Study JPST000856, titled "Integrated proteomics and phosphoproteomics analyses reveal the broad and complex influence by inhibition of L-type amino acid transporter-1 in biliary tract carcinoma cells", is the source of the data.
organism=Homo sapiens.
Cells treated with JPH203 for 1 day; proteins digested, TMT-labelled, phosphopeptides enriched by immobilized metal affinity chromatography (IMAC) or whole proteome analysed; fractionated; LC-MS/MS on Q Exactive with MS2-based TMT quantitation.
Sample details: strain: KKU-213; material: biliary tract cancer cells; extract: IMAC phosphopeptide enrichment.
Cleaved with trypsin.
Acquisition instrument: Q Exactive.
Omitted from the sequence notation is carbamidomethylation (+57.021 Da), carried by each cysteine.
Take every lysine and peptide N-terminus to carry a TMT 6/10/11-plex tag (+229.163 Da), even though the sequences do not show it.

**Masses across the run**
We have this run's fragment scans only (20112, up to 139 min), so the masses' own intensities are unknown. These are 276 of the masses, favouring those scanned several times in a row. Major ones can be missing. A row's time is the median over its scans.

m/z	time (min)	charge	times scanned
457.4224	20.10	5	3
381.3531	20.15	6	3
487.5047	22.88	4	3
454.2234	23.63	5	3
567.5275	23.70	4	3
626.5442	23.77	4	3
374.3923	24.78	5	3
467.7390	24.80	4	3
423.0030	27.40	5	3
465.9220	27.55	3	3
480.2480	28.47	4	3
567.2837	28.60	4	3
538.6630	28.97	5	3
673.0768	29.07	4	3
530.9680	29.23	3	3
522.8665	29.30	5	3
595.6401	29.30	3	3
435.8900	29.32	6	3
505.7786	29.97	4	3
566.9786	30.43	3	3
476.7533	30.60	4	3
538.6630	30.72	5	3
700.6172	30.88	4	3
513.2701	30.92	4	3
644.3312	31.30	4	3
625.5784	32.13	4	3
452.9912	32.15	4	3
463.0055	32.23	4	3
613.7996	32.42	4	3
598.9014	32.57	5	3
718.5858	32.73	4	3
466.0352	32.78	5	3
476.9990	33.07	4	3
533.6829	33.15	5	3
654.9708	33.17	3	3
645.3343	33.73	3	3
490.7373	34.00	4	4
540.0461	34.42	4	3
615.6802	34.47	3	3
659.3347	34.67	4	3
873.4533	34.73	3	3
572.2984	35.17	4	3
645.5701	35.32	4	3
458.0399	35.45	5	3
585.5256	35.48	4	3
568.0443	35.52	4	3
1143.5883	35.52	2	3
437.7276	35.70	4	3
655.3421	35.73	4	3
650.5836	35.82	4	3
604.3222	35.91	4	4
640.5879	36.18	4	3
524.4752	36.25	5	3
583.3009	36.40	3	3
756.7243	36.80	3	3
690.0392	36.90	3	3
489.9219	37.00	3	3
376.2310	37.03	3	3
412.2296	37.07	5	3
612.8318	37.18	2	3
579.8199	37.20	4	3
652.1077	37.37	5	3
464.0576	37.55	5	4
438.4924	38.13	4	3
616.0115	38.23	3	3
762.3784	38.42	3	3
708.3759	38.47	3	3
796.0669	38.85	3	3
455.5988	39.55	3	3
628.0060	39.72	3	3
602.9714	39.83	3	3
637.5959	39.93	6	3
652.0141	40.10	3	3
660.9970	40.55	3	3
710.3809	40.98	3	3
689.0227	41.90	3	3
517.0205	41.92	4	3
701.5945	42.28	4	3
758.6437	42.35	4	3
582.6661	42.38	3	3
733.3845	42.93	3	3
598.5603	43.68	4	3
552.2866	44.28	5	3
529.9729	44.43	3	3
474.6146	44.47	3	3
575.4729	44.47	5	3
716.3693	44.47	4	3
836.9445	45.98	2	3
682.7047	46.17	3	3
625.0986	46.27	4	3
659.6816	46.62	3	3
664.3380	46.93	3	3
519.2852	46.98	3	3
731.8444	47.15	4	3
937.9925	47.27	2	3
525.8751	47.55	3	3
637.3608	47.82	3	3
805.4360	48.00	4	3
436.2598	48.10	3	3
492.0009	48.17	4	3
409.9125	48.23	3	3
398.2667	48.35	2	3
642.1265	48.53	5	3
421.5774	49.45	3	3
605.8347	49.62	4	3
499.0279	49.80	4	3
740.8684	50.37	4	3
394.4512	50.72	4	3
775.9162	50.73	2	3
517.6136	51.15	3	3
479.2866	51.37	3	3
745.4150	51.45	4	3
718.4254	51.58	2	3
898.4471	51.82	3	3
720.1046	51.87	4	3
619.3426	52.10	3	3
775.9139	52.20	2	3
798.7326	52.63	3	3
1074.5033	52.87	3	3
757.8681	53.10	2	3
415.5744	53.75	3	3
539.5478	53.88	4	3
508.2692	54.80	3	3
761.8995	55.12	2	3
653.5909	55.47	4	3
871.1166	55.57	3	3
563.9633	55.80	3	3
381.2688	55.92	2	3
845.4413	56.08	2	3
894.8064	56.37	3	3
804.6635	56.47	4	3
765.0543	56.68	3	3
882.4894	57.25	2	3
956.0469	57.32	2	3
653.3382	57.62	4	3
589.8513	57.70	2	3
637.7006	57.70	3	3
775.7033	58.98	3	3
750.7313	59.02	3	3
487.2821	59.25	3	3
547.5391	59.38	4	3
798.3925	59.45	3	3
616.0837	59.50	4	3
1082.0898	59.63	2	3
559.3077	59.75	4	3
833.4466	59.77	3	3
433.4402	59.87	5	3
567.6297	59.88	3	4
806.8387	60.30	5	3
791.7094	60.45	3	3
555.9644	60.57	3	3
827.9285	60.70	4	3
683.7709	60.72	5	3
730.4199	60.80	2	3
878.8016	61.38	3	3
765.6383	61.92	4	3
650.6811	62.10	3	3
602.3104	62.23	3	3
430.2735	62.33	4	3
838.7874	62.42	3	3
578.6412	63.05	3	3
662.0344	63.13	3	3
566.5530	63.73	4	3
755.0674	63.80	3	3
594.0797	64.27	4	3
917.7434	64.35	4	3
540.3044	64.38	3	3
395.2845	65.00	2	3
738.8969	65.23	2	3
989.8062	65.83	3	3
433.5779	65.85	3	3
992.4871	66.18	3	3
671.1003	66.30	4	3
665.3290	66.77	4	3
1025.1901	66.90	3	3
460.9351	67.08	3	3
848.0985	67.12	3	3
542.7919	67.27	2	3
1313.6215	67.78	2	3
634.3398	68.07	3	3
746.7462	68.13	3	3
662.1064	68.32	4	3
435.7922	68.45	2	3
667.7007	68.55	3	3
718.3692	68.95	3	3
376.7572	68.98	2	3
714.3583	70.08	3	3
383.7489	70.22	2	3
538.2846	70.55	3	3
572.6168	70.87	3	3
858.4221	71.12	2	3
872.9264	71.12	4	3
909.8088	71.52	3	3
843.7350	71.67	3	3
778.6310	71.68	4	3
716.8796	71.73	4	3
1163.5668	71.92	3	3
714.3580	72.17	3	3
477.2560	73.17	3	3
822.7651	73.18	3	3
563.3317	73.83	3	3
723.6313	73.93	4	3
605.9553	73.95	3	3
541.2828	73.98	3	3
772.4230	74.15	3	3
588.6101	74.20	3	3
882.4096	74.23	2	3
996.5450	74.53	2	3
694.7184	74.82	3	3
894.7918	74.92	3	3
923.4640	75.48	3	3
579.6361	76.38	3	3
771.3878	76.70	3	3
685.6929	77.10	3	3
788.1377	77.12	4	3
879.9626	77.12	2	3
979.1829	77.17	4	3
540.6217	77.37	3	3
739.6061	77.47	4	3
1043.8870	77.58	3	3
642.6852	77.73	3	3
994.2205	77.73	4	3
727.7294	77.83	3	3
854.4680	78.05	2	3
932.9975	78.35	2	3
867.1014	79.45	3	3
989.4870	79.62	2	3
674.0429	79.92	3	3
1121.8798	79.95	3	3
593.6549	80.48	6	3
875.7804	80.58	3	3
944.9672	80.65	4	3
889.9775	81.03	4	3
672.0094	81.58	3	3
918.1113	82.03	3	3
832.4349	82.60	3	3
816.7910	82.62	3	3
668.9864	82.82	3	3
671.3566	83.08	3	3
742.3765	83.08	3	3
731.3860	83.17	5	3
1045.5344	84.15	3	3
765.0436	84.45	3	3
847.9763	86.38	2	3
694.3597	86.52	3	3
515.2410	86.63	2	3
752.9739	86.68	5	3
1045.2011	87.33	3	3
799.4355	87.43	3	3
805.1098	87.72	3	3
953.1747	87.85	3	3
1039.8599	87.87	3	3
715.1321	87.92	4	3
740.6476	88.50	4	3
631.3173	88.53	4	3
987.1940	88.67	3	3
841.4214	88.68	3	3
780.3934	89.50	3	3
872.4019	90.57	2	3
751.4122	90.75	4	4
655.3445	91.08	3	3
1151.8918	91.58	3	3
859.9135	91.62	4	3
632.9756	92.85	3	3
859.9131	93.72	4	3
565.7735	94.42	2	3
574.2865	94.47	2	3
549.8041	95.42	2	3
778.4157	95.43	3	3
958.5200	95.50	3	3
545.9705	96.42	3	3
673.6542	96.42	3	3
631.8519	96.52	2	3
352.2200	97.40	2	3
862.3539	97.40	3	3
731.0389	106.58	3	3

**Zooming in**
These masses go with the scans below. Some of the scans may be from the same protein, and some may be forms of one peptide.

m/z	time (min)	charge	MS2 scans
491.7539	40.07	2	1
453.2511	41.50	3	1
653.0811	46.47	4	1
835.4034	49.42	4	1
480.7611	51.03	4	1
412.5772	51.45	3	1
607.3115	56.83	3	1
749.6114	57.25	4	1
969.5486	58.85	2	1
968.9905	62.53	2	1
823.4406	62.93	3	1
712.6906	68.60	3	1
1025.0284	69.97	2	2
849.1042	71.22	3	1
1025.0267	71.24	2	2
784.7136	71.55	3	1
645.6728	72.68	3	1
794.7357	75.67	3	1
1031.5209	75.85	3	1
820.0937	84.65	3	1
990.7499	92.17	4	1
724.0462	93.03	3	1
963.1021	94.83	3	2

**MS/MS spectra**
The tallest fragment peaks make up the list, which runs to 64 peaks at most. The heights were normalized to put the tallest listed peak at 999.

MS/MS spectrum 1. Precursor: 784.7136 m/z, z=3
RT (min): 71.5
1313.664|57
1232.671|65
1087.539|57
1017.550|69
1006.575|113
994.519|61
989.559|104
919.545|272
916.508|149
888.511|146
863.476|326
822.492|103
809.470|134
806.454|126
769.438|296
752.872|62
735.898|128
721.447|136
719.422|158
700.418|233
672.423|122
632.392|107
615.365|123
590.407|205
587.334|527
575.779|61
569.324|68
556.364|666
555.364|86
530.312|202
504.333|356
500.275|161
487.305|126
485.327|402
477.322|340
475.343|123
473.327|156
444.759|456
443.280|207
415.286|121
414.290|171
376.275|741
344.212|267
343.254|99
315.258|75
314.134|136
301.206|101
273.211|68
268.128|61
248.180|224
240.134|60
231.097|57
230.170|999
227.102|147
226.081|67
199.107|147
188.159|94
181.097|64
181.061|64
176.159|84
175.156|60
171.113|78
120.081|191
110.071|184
Possible identities:
1) NVSGIS(ph)FTENMGSSQQK - 0.95
Fragment ions:
cleaved tag 230.170
y1 376.275
b4 587.334
y2 504.333
y6 863.476
b6-H3PO4 769.438
b1 344.212
b5 700.418
b2 443.280
b3 530.312
immonium F 120.081
y4 719.422
b7-H3PO4 916.508
y2-NH3 487.305
y5 806.454
y3-NH3 615.365
a5 672.423
a2 415.286
y3 632.392
b8-H3PO4 1017.550
b4-H2O 569.324
y7 994.519

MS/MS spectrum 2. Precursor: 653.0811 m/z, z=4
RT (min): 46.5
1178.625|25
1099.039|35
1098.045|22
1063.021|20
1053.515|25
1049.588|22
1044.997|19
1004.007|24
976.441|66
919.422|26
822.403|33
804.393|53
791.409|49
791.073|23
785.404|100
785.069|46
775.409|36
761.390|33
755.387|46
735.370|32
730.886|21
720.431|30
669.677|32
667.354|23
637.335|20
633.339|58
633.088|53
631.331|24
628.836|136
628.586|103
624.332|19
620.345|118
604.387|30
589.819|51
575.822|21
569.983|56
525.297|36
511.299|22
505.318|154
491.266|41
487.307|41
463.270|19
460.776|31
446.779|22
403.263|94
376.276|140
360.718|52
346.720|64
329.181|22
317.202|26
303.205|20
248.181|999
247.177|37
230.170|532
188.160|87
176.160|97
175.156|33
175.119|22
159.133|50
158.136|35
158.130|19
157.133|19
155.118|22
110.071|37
Possible identities: no peptide assigned

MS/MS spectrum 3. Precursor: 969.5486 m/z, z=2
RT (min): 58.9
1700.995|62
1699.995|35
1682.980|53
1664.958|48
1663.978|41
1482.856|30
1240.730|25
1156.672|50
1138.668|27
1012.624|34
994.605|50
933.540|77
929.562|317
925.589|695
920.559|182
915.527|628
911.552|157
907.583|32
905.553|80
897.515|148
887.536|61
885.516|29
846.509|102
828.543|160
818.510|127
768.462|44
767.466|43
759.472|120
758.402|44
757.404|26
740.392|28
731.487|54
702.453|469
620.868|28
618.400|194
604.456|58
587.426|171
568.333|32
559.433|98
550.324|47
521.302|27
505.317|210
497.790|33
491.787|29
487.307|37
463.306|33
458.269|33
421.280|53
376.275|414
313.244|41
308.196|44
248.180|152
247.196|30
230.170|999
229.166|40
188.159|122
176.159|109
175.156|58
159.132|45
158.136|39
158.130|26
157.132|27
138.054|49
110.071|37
Possible identities:
1) KDGSS(ph)PPLLEK - 0.98
Fragment ions:
cleaved tag 230.170
y6 925.589
b5-H3PO4 915.527
b2 702.453
y1 376.275
y2 505.317
y3 618.400
precursor-H3PO4²⁺ 920.559
b1 587.426
y5 828.543
a4 818.510
b3 759.472
b4 846.509
a1 559.433
y4 731.487
int(PPLL) 421.280
y7-H3PO4 994.605
int(PPLLE) 550.324
int(PPL) 308.196
y2-H2O 487.307
b5-H3PO4²⁺ 458.269
y6-H2O 907.583
y9-H3PO4 1138.668

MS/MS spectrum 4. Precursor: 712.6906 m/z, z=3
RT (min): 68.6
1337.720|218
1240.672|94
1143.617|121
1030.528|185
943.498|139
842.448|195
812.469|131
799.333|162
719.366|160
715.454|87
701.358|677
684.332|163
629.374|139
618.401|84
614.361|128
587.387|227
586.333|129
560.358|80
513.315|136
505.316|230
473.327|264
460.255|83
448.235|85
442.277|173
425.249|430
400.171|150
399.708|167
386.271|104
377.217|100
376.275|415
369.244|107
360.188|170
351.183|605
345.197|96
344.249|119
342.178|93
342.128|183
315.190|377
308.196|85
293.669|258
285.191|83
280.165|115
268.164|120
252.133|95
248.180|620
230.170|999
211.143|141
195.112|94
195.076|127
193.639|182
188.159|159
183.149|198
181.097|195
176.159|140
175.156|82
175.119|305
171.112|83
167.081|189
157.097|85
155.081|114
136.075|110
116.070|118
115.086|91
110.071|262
Possible identities:
1) RMS(ph)DPPLSTMPTAPGLR - 0.99
Fragment ions:
cleaved tag 230.170
b4-H3PO4 701.358
b4-H3PO4²⁺ 351.183
y4-NH3 425.249
y1 175.119
b3-H3PO4²⁺ 293.669
y13 1337.720
y8 842.448
y10 1030.528
b1²⁺ 193.639
y4 442.277
b5-H3PO4²⁺ 399.708
b4 799.333
b4²⁺ 400.171
y9 943.498
y5 513.315
b3-H3PO4 586.333
y6 614.361
y11 1143.617
int(PGL) 268.164
b1 386.271
y12 1240.672
int(PPL) 308.196
b6-H3PO4²⁺ 448.235

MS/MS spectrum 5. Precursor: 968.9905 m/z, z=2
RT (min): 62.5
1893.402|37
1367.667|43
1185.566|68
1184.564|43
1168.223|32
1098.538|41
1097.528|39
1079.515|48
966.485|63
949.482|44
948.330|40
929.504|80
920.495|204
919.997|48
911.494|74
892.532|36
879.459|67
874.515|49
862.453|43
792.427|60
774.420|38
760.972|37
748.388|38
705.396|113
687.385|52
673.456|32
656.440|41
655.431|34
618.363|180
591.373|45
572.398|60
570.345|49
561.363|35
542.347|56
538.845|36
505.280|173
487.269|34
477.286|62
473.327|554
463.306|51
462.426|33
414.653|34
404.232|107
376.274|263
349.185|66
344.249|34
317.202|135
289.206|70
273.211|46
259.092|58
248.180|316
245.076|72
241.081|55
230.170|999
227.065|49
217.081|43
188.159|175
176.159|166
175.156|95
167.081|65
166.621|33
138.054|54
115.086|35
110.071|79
Possible identities:
1) SSTLSSSSMSLS(ph)PK - 0.99
Fragment ions:
cleaved tag 230.170
y2 473.327
y1 376.274
b4 618.363
b3 505.280
b1 317.202
b5 705.396
b2 404.232
a1 289.206
b7 879.459
b8 966.485
a3 477.286
b6 792.427
y3-H3PO4 542.347
b5-H2O 687.385
b9-H2O 1079.515
precursor-H3PO4²⁺ 919.997
b10 1184.564
b9 iso1 1098.538
b9 1097.528
b6-H2O 774.420
b3-H2O 487.269
y4-H3PO4 655.431

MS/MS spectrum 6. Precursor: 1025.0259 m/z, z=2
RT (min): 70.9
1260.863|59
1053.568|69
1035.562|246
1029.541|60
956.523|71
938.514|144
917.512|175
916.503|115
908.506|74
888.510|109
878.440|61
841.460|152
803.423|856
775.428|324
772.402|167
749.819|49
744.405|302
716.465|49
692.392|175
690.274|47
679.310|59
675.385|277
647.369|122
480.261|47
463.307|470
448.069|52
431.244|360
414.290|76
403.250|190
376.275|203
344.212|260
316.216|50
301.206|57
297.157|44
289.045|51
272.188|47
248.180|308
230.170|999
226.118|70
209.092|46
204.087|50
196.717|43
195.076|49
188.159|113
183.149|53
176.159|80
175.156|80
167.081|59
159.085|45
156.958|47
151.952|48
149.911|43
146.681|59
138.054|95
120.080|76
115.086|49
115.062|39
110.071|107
Possible identities:
1) NSPFQIPPPS(ph)PDSK - 0.99
Fragment ions:
cleaved tag 230.170
b5 803.423
y2 463.307
b2 431.244
a5 775.428
y5-H3PO4 744.405
y4 675.385
b1 344.212
y8-H3PO4 1035.562
y1 376.275
a2 403.250
y6-H3PO4 841.460
y7-H3PO4 938.514
b6 916.503
a6 888.510
immonium F 120.080
a1 316.216

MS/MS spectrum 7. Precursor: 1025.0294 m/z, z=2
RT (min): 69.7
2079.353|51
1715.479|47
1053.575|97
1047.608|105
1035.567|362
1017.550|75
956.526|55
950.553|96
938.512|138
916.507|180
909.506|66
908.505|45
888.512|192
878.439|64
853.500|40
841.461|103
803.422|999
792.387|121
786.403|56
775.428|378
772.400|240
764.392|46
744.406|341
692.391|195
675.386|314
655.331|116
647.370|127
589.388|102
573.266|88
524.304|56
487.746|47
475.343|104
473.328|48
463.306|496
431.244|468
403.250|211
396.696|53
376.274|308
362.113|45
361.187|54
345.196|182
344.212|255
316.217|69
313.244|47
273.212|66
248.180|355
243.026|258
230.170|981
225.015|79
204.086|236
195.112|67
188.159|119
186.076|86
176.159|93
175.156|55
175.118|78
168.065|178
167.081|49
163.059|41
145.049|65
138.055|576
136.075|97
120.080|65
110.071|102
Same precursor as scan 6. The peaks in common include scan 6's b1, b2, b5, b6, y1, y2 and y4.
Possible identities:
1) NSPFQIPPPS(ph)PDSK - 0.99
Fragment ions:
b5 803.422
cleaved tag 230.170
y2 463.306
b2 431.244
a5 775.428
y8-H3PO4 1035.567
y5-H3PO4 744.406
y4 675.386
y1 376.274
b1 344.212
a2 403.250
a6 888.512
b6 916.507
y7-H3PO4 938.512
y6-H3PO4 841.461
a1 316.217
immonium F 120.080
b5-NH3 786.403
int(PPS(ph)) 362.113

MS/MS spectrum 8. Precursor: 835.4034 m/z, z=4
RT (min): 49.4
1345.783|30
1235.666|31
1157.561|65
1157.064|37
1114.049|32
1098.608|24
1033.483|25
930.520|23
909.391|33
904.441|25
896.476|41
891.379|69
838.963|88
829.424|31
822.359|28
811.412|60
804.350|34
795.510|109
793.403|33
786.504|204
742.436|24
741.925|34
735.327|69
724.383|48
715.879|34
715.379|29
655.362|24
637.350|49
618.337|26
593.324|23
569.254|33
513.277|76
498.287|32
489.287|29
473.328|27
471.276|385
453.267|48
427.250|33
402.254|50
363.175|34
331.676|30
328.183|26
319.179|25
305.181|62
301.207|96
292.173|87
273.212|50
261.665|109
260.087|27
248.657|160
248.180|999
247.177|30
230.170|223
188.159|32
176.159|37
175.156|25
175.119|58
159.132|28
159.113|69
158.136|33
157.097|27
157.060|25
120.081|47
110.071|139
Possible identities: unidentified

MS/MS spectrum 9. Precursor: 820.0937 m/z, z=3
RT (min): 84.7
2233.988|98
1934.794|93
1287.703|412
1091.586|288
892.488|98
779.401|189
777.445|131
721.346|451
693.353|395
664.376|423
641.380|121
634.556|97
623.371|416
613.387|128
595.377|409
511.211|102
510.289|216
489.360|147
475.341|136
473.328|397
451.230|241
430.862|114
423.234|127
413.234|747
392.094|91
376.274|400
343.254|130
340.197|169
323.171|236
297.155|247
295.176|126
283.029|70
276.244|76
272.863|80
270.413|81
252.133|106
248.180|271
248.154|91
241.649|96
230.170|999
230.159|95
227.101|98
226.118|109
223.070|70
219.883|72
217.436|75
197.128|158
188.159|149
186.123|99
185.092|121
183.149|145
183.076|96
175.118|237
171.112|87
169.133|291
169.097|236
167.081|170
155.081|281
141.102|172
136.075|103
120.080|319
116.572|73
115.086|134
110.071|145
Possible identities:
1) GGS(ph)PLPGPAQPVAQLDLQTFR - 0.99
Fragment ions:
cleaved tag 230.170
b3-H3PO4 413.234
b5 721.346
y5 664.376
b5-H3PO4 623.371
y11 1287.703
a5 693.353
immonium F 120.080
y9 1091.586
int(PAQ) 297.155
int(PGPAQ) 451.230
y1 175.118
int(PGPA) 323.171
b4-H3PO4 510.289
y6 779.401
b7-H3PO4 777.445
y3 423.234
int(GPA) 226.118
int(PGP) 252.133
b3 511.211
y7 892.488

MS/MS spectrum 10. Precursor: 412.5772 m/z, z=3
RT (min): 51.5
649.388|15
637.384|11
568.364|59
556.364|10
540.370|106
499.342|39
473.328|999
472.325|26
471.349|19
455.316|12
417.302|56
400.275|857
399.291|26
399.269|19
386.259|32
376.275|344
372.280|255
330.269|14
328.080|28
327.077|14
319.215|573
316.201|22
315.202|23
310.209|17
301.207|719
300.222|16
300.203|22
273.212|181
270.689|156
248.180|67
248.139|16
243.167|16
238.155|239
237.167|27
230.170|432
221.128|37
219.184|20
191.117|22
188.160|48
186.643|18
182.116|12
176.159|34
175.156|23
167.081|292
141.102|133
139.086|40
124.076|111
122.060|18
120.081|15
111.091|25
Possible identities:
1) AVVS(ph)PPK - 0.99
Fragment ions:
y2 473.328
b2 400.275
b1 301.207
cleaved tag 230.170
y1 376.275
a2 372.280
a1 273.212
b4-H3PO4 568.364
b3 499.342
y2²⁺ 237.167
a3 471.349
y2-H2O 455.316

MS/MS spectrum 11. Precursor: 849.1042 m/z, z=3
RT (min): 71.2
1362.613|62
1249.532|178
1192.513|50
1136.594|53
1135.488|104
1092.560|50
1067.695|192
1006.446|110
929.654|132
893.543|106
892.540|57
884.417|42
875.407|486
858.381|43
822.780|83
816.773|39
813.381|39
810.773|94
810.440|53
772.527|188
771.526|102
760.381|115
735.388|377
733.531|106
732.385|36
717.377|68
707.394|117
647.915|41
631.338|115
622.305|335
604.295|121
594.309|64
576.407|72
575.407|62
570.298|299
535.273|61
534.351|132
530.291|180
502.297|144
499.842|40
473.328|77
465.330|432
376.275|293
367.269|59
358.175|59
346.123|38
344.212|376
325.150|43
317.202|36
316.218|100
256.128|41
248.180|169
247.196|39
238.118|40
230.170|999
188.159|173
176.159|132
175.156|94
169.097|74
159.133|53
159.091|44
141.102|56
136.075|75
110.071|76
Possible identities:
1) NWTEDMEGGISS(ph)PVKK - 0.98
Fragment ions:
cleaved tag 230.170
b5 875.407
y4²⁺ 465.330
b1 344.212
y1 376.275
b2 530.291
b9 1249.532
a2 502.297
y4 929.654
b4 760.381
b3 631.338
b6 1006.446
y2 733.531
b7 1135.488
a1 316.218
b10 1362.613
y2²⁺ 367.269
b8 1192.513
immonium W 159.091
b5-NH3 858.381
y5-H3PO4²⁺ 499.842
int(TED) 346.123
a4 732.385

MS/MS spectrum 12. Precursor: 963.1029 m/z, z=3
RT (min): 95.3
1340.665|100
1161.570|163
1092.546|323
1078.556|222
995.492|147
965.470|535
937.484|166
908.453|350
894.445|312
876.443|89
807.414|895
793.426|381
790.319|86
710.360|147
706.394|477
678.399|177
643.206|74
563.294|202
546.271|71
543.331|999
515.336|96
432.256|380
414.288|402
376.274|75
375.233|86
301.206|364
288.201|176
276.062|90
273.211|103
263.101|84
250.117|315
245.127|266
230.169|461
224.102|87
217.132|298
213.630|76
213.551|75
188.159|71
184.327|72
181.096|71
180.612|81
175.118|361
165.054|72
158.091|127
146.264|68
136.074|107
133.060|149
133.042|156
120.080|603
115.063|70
Possible identities:
1) ALEYSN(deam)GIFDCQS(ph)PTSPFMGSLR - 0.90
Fragment ions:
b3 543.331
y7 807.414
immonium F 120.080
b7 965.470
b4 706.394
cleaved tag 230.169
b2 414.288
b5 793.426
y4 432.256
b1 301.206
y1 175.118
b6 908.453
y10 1092.546
y8 894.445
int(PF-CO) 217.132
int(PF) 245.127
b8 1078.556
y5 563.294
a4 678.399
y2 288.201
a7 937.484
y11-H3PO4 1161.570
immonium C(cam) 133.042
y9 995.492
y6 710.360
y1-NH3 158.091
immonium Y 136.074
a1 273.211
a3 515.336
int(DC) 276.062
y8-H2O 876.443
y3 375.233
int(FD) 263.101
y5-NH3 546.271

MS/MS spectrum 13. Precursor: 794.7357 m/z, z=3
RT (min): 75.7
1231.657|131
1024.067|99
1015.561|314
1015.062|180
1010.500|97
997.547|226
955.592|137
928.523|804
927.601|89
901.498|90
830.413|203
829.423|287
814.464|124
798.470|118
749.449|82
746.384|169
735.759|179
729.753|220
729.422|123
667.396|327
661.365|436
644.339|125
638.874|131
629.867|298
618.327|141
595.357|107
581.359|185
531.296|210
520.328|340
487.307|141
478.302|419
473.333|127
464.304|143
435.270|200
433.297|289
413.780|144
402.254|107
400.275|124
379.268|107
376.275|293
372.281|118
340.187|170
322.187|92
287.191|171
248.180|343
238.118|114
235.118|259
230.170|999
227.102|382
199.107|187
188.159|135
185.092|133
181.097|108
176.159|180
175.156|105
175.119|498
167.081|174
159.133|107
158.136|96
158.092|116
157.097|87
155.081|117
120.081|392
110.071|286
Possible identities:
1) GIKS(ph)EPHS(ph)PGIPEIFR - 0.99
Fragment ions:
cleaved tag 230.170
y8 928.523
y1 175.119
y5 661.365
b5-H3PO4²⁺ 478.302
immonium F 120.081
immonium H 110.071
y9-H3PO4 997.547
y3 435.270
b1 287.191
int(IPE) 340.187
b4-H3PO4²⁺ 413.780
b5-H3PO4 955.592
y11-H3PO4 1231.657
b7²⁺ 644.339
b2 400.275
a2 372.281
y1-NH3 158.092
b7-H3PO4²⁺ 595.357
b3²⁺ 379.268
y2 322.187

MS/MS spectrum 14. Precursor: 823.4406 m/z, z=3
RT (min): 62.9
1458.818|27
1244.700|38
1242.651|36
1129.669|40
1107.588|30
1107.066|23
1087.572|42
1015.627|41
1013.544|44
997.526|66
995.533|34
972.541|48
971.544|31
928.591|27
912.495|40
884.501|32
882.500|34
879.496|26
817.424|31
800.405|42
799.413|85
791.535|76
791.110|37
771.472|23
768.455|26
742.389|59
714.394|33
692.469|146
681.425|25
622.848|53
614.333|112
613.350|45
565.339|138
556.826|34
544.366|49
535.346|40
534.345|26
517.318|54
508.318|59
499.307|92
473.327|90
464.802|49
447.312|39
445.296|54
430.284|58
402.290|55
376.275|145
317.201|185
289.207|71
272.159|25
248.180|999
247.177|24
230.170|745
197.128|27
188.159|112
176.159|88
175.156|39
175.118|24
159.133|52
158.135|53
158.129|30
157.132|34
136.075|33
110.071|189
Possible identities:
1) GGIM(ox)APKDIMTNT(ph)HAK - 0.45
2) GGIM(ox)APKDIMT(ph)NTHAK - 0.45
Fragment ions (top candidate):
cleaved tag 230.170
immonium H 110.071
y1 376.275
b7²⁺ 565.339
b8-NH3²⁺ 614.333
y2-NH3 430.284
b8²⁺ 622.848
y7-H3PO4 1013.544
b7 1129.669
y2 447.312
b8 1244.700
y6-H3PO4 882.500
b7-NH3²⁺ 556.826
precursor-H2O³⁺ 817.424

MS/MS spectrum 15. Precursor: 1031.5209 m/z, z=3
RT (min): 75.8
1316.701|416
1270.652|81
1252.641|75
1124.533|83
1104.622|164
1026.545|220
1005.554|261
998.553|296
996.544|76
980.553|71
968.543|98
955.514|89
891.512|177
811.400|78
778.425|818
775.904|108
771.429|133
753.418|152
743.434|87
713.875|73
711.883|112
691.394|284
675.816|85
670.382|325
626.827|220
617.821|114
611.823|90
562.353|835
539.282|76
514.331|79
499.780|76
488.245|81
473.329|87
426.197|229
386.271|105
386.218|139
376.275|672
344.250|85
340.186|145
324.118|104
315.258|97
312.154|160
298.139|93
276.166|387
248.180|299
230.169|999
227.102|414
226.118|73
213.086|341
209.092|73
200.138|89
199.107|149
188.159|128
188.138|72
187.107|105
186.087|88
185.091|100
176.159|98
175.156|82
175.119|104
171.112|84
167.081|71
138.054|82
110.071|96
Possible identities:
1) RQSST(ph)PSAPELGQQPDVNISEWK - 0.65
2) RQSS(ph)TPSAPELGQQPDVNISEWK - 0.25
3) RQS(ph)STPSAPELGQQPDVNISEWK - 0.10
Fragment ions (top candidate):
cleaved tag 230.169
y2 562.353
y4 778.425
y1 376.275
y9 1316.701
int(PE) 227.102
int(PD) 213.086
b4-H2O 670.382
y3 691.394
y6 1005.554
b5-H2O²⁺ 426.197
b8-H3PO4 1026.545
b10-H3PO4²⁺ 626.827
y5 891.512
y7 1104.622
int(PDV) 312.154
int(PE-CO) 199.107
int(PEL) 340.186
b5-H3PO4²⁺ 386.218
b5-H3PO4 771.429
b12-H3PO4²⁺ 711.883
b13-H3PO4²⁺ 775.904
b1 386.271
int(PS) 185.091
int(APE) 298.139
b7-H3PO4 955.514
int(GQ) 186.087
b10²⁺ 675.816
int(LG) 171.112
b8 1124.533
b2 514.331
int(PDVNI) 539.282
b10-H3PO4 1252.641
int(QP) 226.118
int(PE-H2O) 209.092
y10-H2O²⁺ 713.875
int(PS-H2O) 167.081

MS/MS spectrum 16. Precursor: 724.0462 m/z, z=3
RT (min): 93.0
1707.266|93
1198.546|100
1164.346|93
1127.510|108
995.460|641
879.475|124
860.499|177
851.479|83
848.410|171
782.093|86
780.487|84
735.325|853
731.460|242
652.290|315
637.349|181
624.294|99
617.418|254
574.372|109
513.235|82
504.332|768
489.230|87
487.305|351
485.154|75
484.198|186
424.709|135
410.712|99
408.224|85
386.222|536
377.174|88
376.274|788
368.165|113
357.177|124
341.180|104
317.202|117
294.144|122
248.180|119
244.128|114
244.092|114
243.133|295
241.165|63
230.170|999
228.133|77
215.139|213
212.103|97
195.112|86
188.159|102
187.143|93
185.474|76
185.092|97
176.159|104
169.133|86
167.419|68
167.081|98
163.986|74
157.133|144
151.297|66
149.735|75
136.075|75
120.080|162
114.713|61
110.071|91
Possible identities:
1) SS(ph)PATLEMAIENLQK - 0.98
Fragment ions:
cleaved tag 230.170
b5-H2O 735.325
y1 376.274
y2 504.332
b7 995.460
b2-H3PO4 386.222
b4 652.290
int(LE) 243.133
y3 617.418
y4 731.460
int(TL) 215.139
b2 484.198
y5 860.499
b6-H2O 848.410
int(IEN) 357.177
b1 317.202
int(EN) 244.092
a4 624.294
int(TL-CO) 187.143
int(NL) 228.133

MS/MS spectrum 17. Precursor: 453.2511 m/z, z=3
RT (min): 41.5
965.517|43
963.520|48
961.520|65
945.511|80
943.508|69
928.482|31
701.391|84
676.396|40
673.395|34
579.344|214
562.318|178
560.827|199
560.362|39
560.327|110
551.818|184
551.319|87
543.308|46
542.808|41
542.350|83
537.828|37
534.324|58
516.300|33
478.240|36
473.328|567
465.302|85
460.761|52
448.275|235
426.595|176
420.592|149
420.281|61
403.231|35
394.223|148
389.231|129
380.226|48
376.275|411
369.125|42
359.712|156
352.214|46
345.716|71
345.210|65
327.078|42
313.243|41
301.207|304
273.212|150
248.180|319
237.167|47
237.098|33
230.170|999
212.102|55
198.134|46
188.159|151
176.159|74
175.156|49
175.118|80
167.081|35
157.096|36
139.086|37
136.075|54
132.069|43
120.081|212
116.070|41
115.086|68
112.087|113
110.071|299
Possible identities:
1) AFNRS(ph)PK - 0.99
Fragment ions:
cleaved tag 230.170
y2 473.328
y1 376.275
b1 301.207
b2 448.275
immonium F 120.081
b3 562.318
b4²⁺ 359.712
a1 273.212
precursor-H3PO4³⁺ 420.592
b5-H3PO4²⁺ 394.223
immonium R-NH3 112.087
b4-NH3 701.391
y3-H3PO4 542.350
a2 420.281
a3 534.324
y2²⁺ 237.167

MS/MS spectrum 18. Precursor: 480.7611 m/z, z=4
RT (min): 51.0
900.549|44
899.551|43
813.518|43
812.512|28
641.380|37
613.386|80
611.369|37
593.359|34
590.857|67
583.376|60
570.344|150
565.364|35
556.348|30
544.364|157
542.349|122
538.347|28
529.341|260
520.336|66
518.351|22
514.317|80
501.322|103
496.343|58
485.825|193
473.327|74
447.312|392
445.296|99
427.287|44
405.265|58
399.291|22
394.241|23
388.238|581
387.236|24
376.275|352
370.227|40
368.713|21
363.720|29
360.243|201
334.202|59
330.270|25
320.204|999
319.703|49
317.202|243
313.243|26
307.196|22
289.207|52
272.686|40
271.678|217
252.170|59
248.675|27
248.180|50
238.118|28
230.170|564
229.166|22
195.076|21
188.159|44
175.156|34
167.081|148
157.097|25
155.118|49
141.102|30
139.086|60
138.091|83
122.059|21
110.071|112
Possible identities:
1) SALS(ph)PSKS(ph)PAK - 0.99
Fragment ions:
b2 388.238
cleaved tag 230.170
y2 447.312
y1 376.275
y6-H3PO4²⁺ 529.341
b1 317.202
a2 360.243
y5-H3PO4²⁺ 485.825
y3 544.364
b4-H3PO4 570.344
int(PSK) 542.349
b3 501.322
int(SK) 445.296
y4-H3PO4 613.386
a3 473.327
a1 289.207
int(SK-H2O) 427.287
y3²⁺ 272.686
b2-H2O 370.227
b7-H3PO4²⁺ 556.348
y4-H3PO4²⁺ 307.196

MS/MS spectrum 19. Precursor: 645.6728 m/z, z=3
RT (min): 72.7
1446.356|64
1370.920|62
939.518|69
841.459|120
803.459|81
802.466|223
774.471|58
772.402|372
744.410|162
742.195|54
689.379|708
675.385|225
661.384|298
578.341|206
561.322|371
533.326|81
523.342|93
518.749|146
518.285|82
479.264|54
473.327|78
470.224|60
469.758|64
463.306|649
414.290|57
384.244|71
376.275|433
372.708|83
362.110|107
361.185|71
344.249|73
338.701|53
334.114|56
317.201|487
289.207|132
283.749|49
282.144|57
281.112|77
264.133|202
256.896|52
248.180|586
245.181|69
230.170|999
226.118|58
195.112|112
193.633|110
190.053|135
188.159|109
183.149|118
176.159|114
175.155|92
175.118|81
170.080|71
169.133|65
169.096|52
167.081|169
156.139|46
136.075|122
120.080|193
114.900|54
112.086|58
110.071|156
Against scan 6, this peptide measures about 114.04 Da lighter. Shared peaks include that scan's y1, y2 and y4. Moved by the same mass: that scan's b2 to 317.201 (b1 here), b5 to 689.379 (b4 here), b6 to 802.466 (b5 here).
Possible identities:
1) SPFQIPPPS(ph)PDSK - 0.99
Fragment ions:
cleaved tag 230.170
b4 689.379
y2 463.306
b1 317.201
y1 376.275
b3 561.322
a4 661.384
y4 675.385
b5 802.466
y3 578.341
immonium F 120.080
y5-H3PO4 744.410
y7²⁺ 518.749
a1 289.207
y6-H3PO4 841.459
int(PP) 195.112
int(PPS(ph)) 362.110
y5-H3PO4²⁺ 372.708
y8-H3PO4²⁺ 518.285
a3 533.326
y7-H3PO4²⁺ 469.758
y6²⁺ 470.224
a5 774.471

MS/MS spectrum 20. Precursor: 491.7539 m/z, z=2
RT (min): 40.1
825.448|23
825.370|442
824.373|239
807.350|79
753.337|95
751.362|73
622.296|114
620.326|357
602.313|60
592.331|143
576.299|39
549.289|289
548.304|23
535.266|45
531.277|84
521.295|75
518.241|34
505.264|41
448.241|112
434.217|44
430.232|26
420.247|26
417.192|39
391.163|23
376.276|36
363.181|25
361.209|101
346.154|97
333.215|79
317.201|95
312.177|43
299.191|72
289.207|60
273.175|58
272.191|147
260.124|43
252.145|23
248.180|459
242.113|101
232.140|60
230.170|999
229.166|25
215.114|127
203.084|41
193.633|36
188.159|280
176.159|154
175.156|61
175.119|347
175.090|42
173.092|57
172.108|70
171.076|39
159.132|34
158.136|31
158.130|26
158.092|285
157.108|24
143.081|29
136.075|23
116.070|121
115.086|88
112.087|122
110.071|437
Possible identities:
1) MSTAMGR - 0.99
Fragment ions:
cleaved tag 230.170
b4 620.326
y1 175.119
b3 549.289
y1-NH3 158.092
a4 592.331
y2-NH3 215.114
immonium R-NH3 112.087
y6 622.296
b2 448.241
int(STA-H2O) 242.113
b1 361.209
y3-NH3 346.154
b3-H2O 531.277
a1 333.215
a3 521.295
b5 751.362
y2 232.140
b4-H2O 602.313
y5 535.266
y4 434.217
int(STA) 260.124
y4-NH3 417.192
y5-NH3 518.241
a2 420.247
b2-H2O 430.232
y3 363.181
y1-H2O 157.108
int(STAM) 391.163

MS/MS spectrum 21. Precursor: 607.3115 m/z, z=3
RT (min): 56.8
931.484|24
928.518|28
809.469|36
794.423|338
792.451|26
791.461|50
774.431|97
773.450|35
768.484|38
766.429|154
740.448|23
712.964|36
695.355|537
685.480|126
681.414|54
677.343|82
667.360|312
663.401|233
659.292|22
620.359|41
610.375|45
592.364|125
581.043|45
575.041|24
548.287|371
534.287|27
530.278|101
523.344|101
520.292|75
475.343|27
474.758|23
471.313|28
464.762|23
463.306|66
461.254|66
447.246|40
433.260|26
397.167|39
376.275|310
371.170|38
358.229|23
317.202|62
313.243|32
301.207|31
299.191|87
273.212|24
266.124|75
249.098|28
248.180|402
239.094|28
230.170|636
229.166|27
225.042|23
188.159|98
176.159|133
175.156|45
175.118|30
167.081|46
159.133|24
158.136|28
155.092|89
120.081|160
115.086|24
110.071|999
Possible identities:
1) SGSSFVHQAS(ph)FK - 0.99
Fragment ions:
immonium H 110.071
cleaved tag 230.170
b5 695.355
b4 548.287
b6 794.423
a5 667.360
y1 376.275
y4-H3PO4 663.401
immonium F 120.081
a6 766.429
y3-H3PO4 592.364
y2 523.344
b8²⁺ 530.278
b5-H2O 677.343
int(HQ) 266.124
a4 520.292
b3 461.254
b1 317.202
y5-H3PO4 791.461
y6-H3PO4 928.518
a3 433.260
b7 931.484
y6-H3PO4²⁺ 464.762

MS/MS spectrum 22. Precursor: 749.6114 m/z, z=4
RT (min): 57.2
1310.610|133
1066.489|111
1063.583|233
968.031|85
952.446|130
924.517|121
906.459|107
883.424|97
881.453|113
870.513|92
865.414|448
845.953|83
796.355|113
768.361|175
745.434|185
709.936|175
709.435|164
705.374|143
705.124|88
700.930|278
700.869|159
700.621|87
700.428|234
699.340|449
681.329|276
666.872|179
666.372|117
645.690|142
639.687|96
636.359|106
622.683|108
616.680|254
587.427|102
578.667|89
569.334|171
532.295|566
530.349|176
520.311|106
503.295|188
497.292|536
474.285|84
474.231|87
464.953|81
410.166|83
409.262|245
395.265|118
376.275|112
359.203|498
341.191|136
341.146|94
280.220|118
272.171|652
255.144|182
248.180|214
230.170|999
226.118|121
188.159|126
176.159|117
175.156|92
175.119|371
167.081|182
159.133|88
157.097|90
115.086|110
Possible identities:
1) KTEMDKS(ph)PFNSPS(ph)PQDSPR - 0.98
Fragment ions:
cleaved tag 230.170
y2 272.171
b5²⁺ 532.295
y3 359.203
y6 699.340
y8-H3PO4 865.414
y1 175.119
y6-H2O 681.329
b3²⁺ 409.262
b5 1063.583
b7-H3PO4²⁺ 745.434
y2-NH3 255.144
y7-H3PO4 768.361
y3-H2O 341.191
y12-H3PO4 1310.610
y9-H3PO4 952.446
int(PQ) 226.118
b10-H3PO4²⁺ 924.517
y10-H3PO4 1066.489
b1 587.427
int(PQD) 341.146
y4 474.231
b11-H3PO4²⁺ 968.031
b6³⁺ 474.285

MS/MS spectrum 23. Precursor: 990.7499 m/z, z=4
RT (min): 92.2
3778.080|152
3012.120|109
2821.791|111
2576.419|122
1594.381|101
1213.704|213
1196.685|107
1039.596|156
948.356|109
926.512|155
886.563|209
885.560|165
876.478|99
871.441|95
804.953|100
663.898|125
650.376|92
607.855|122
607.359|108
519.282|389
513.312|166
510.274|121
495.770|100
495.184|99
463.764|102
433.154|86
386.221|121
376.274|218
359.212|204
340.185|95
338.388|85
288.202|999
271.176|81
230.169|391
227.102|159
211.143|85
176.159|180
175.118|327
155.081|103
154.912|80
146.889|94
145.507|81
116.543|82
Possible identities: none found

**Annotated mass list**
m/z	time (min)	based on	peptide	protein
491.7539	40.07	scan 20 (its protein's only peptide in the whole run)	MSTAMGR	IFI16 (rests on one peptide)
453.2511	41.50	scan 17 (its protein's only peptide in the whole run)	AFNRS(ph)PK	ZNF430 (rests on one peptide)
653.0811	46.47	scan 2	unassigned	-
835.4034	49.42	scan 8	unassigned	-
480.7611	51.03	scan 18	SALS(ph)PSKS(ph)PAK	RANBP2 (or a close relative)
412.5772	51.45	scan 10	AVVS(ph)PPK	RANBP2 (or a close relative)
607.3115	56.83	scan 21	SGSSFVHQAS(ph)FK	RANBP2
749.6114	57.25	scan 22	KTEMDKS(ph)PFNSPS(ph)PQDSPR	NFIC
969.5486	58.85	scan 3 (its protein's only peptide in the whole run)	KDGSS(ph)PPLLEK	BCOR (rests on one peptide)
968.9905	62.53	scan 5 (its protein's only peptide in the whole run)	SSTLSSSSMSLS(ph)PK	TBX3 (rests on one peptide)
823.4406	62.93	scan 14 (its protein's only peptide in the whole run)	GGIM(ox)APKDIMTNT(ph)HAK (site uncertain)	KLHL12 (rests on one peptide)
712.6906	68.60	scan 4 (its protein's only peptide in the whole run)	RMS(ph)DPPLSTMPTAPGLR	SH3BP2 (rests on one peptide)
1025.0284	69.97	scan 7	NSPFQIPPPS(ph)PDSK	PPFIBP1
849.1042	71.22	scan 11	NWTEDMEGGISS(ph)PVKK	NFIC
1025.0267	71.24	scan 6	NSPFQIPPPS(ph)PDSK	PPFIBP1
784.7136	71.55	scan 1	NVSGIS(ph)FTENMGSSQQK	RANBP2
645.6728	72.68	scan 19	SPFQIPPPS(ph)PDSK	PPFIBP1
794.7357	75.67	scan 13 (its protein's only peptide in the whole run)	GIKS(ph)EPHS(ph)PGIPEIFR	ZNF280C (rests on one peptide)
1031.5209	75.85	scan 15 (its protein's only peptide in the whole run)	RQSST(ph)PSAPELGQQPDVNISEWK (site uncertain)	PHKB (or a close relative) (rests on one peptide)
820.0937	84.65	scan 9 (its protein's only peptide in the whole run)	GGS(ph)PLPGPAQPVAQLDLQTFR	CCNO (rests on one peptide)
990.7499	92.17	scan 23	unassigned	-
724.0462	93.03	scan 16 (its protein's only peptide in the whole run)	SS(ph)PATLEMAIENLQK	RFX2 (rests on one peptide)
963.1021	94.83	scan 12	ALEYSN(deam)GIFDCQS(ph)PTSPFMGSLR	PPFIBP1

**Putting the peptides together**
- Scans 1, 10, 18 and 21: 4 peptides of E3 SUMO-protein ligase RanBP2 (RANBP2, P49792). These scans cover residues 1105-1121, 1447-1458, 2273-2283 and 2507-2513 of its 3224 residues. 2 of the peptides could also come from a close relative.
- Scans 6, 7, 12 and 19: 3 peptides of Liprin-beta-1 (PPFIBP1, Q86W92). These scans cover residues 25-47 and 570-583 of its 1011 residues.
- Scans 11 and 22: 2 peptides of Nuclear factor 1 C-type (NFIC, P08651). These scans cover residues 312-345 of its 508 residues.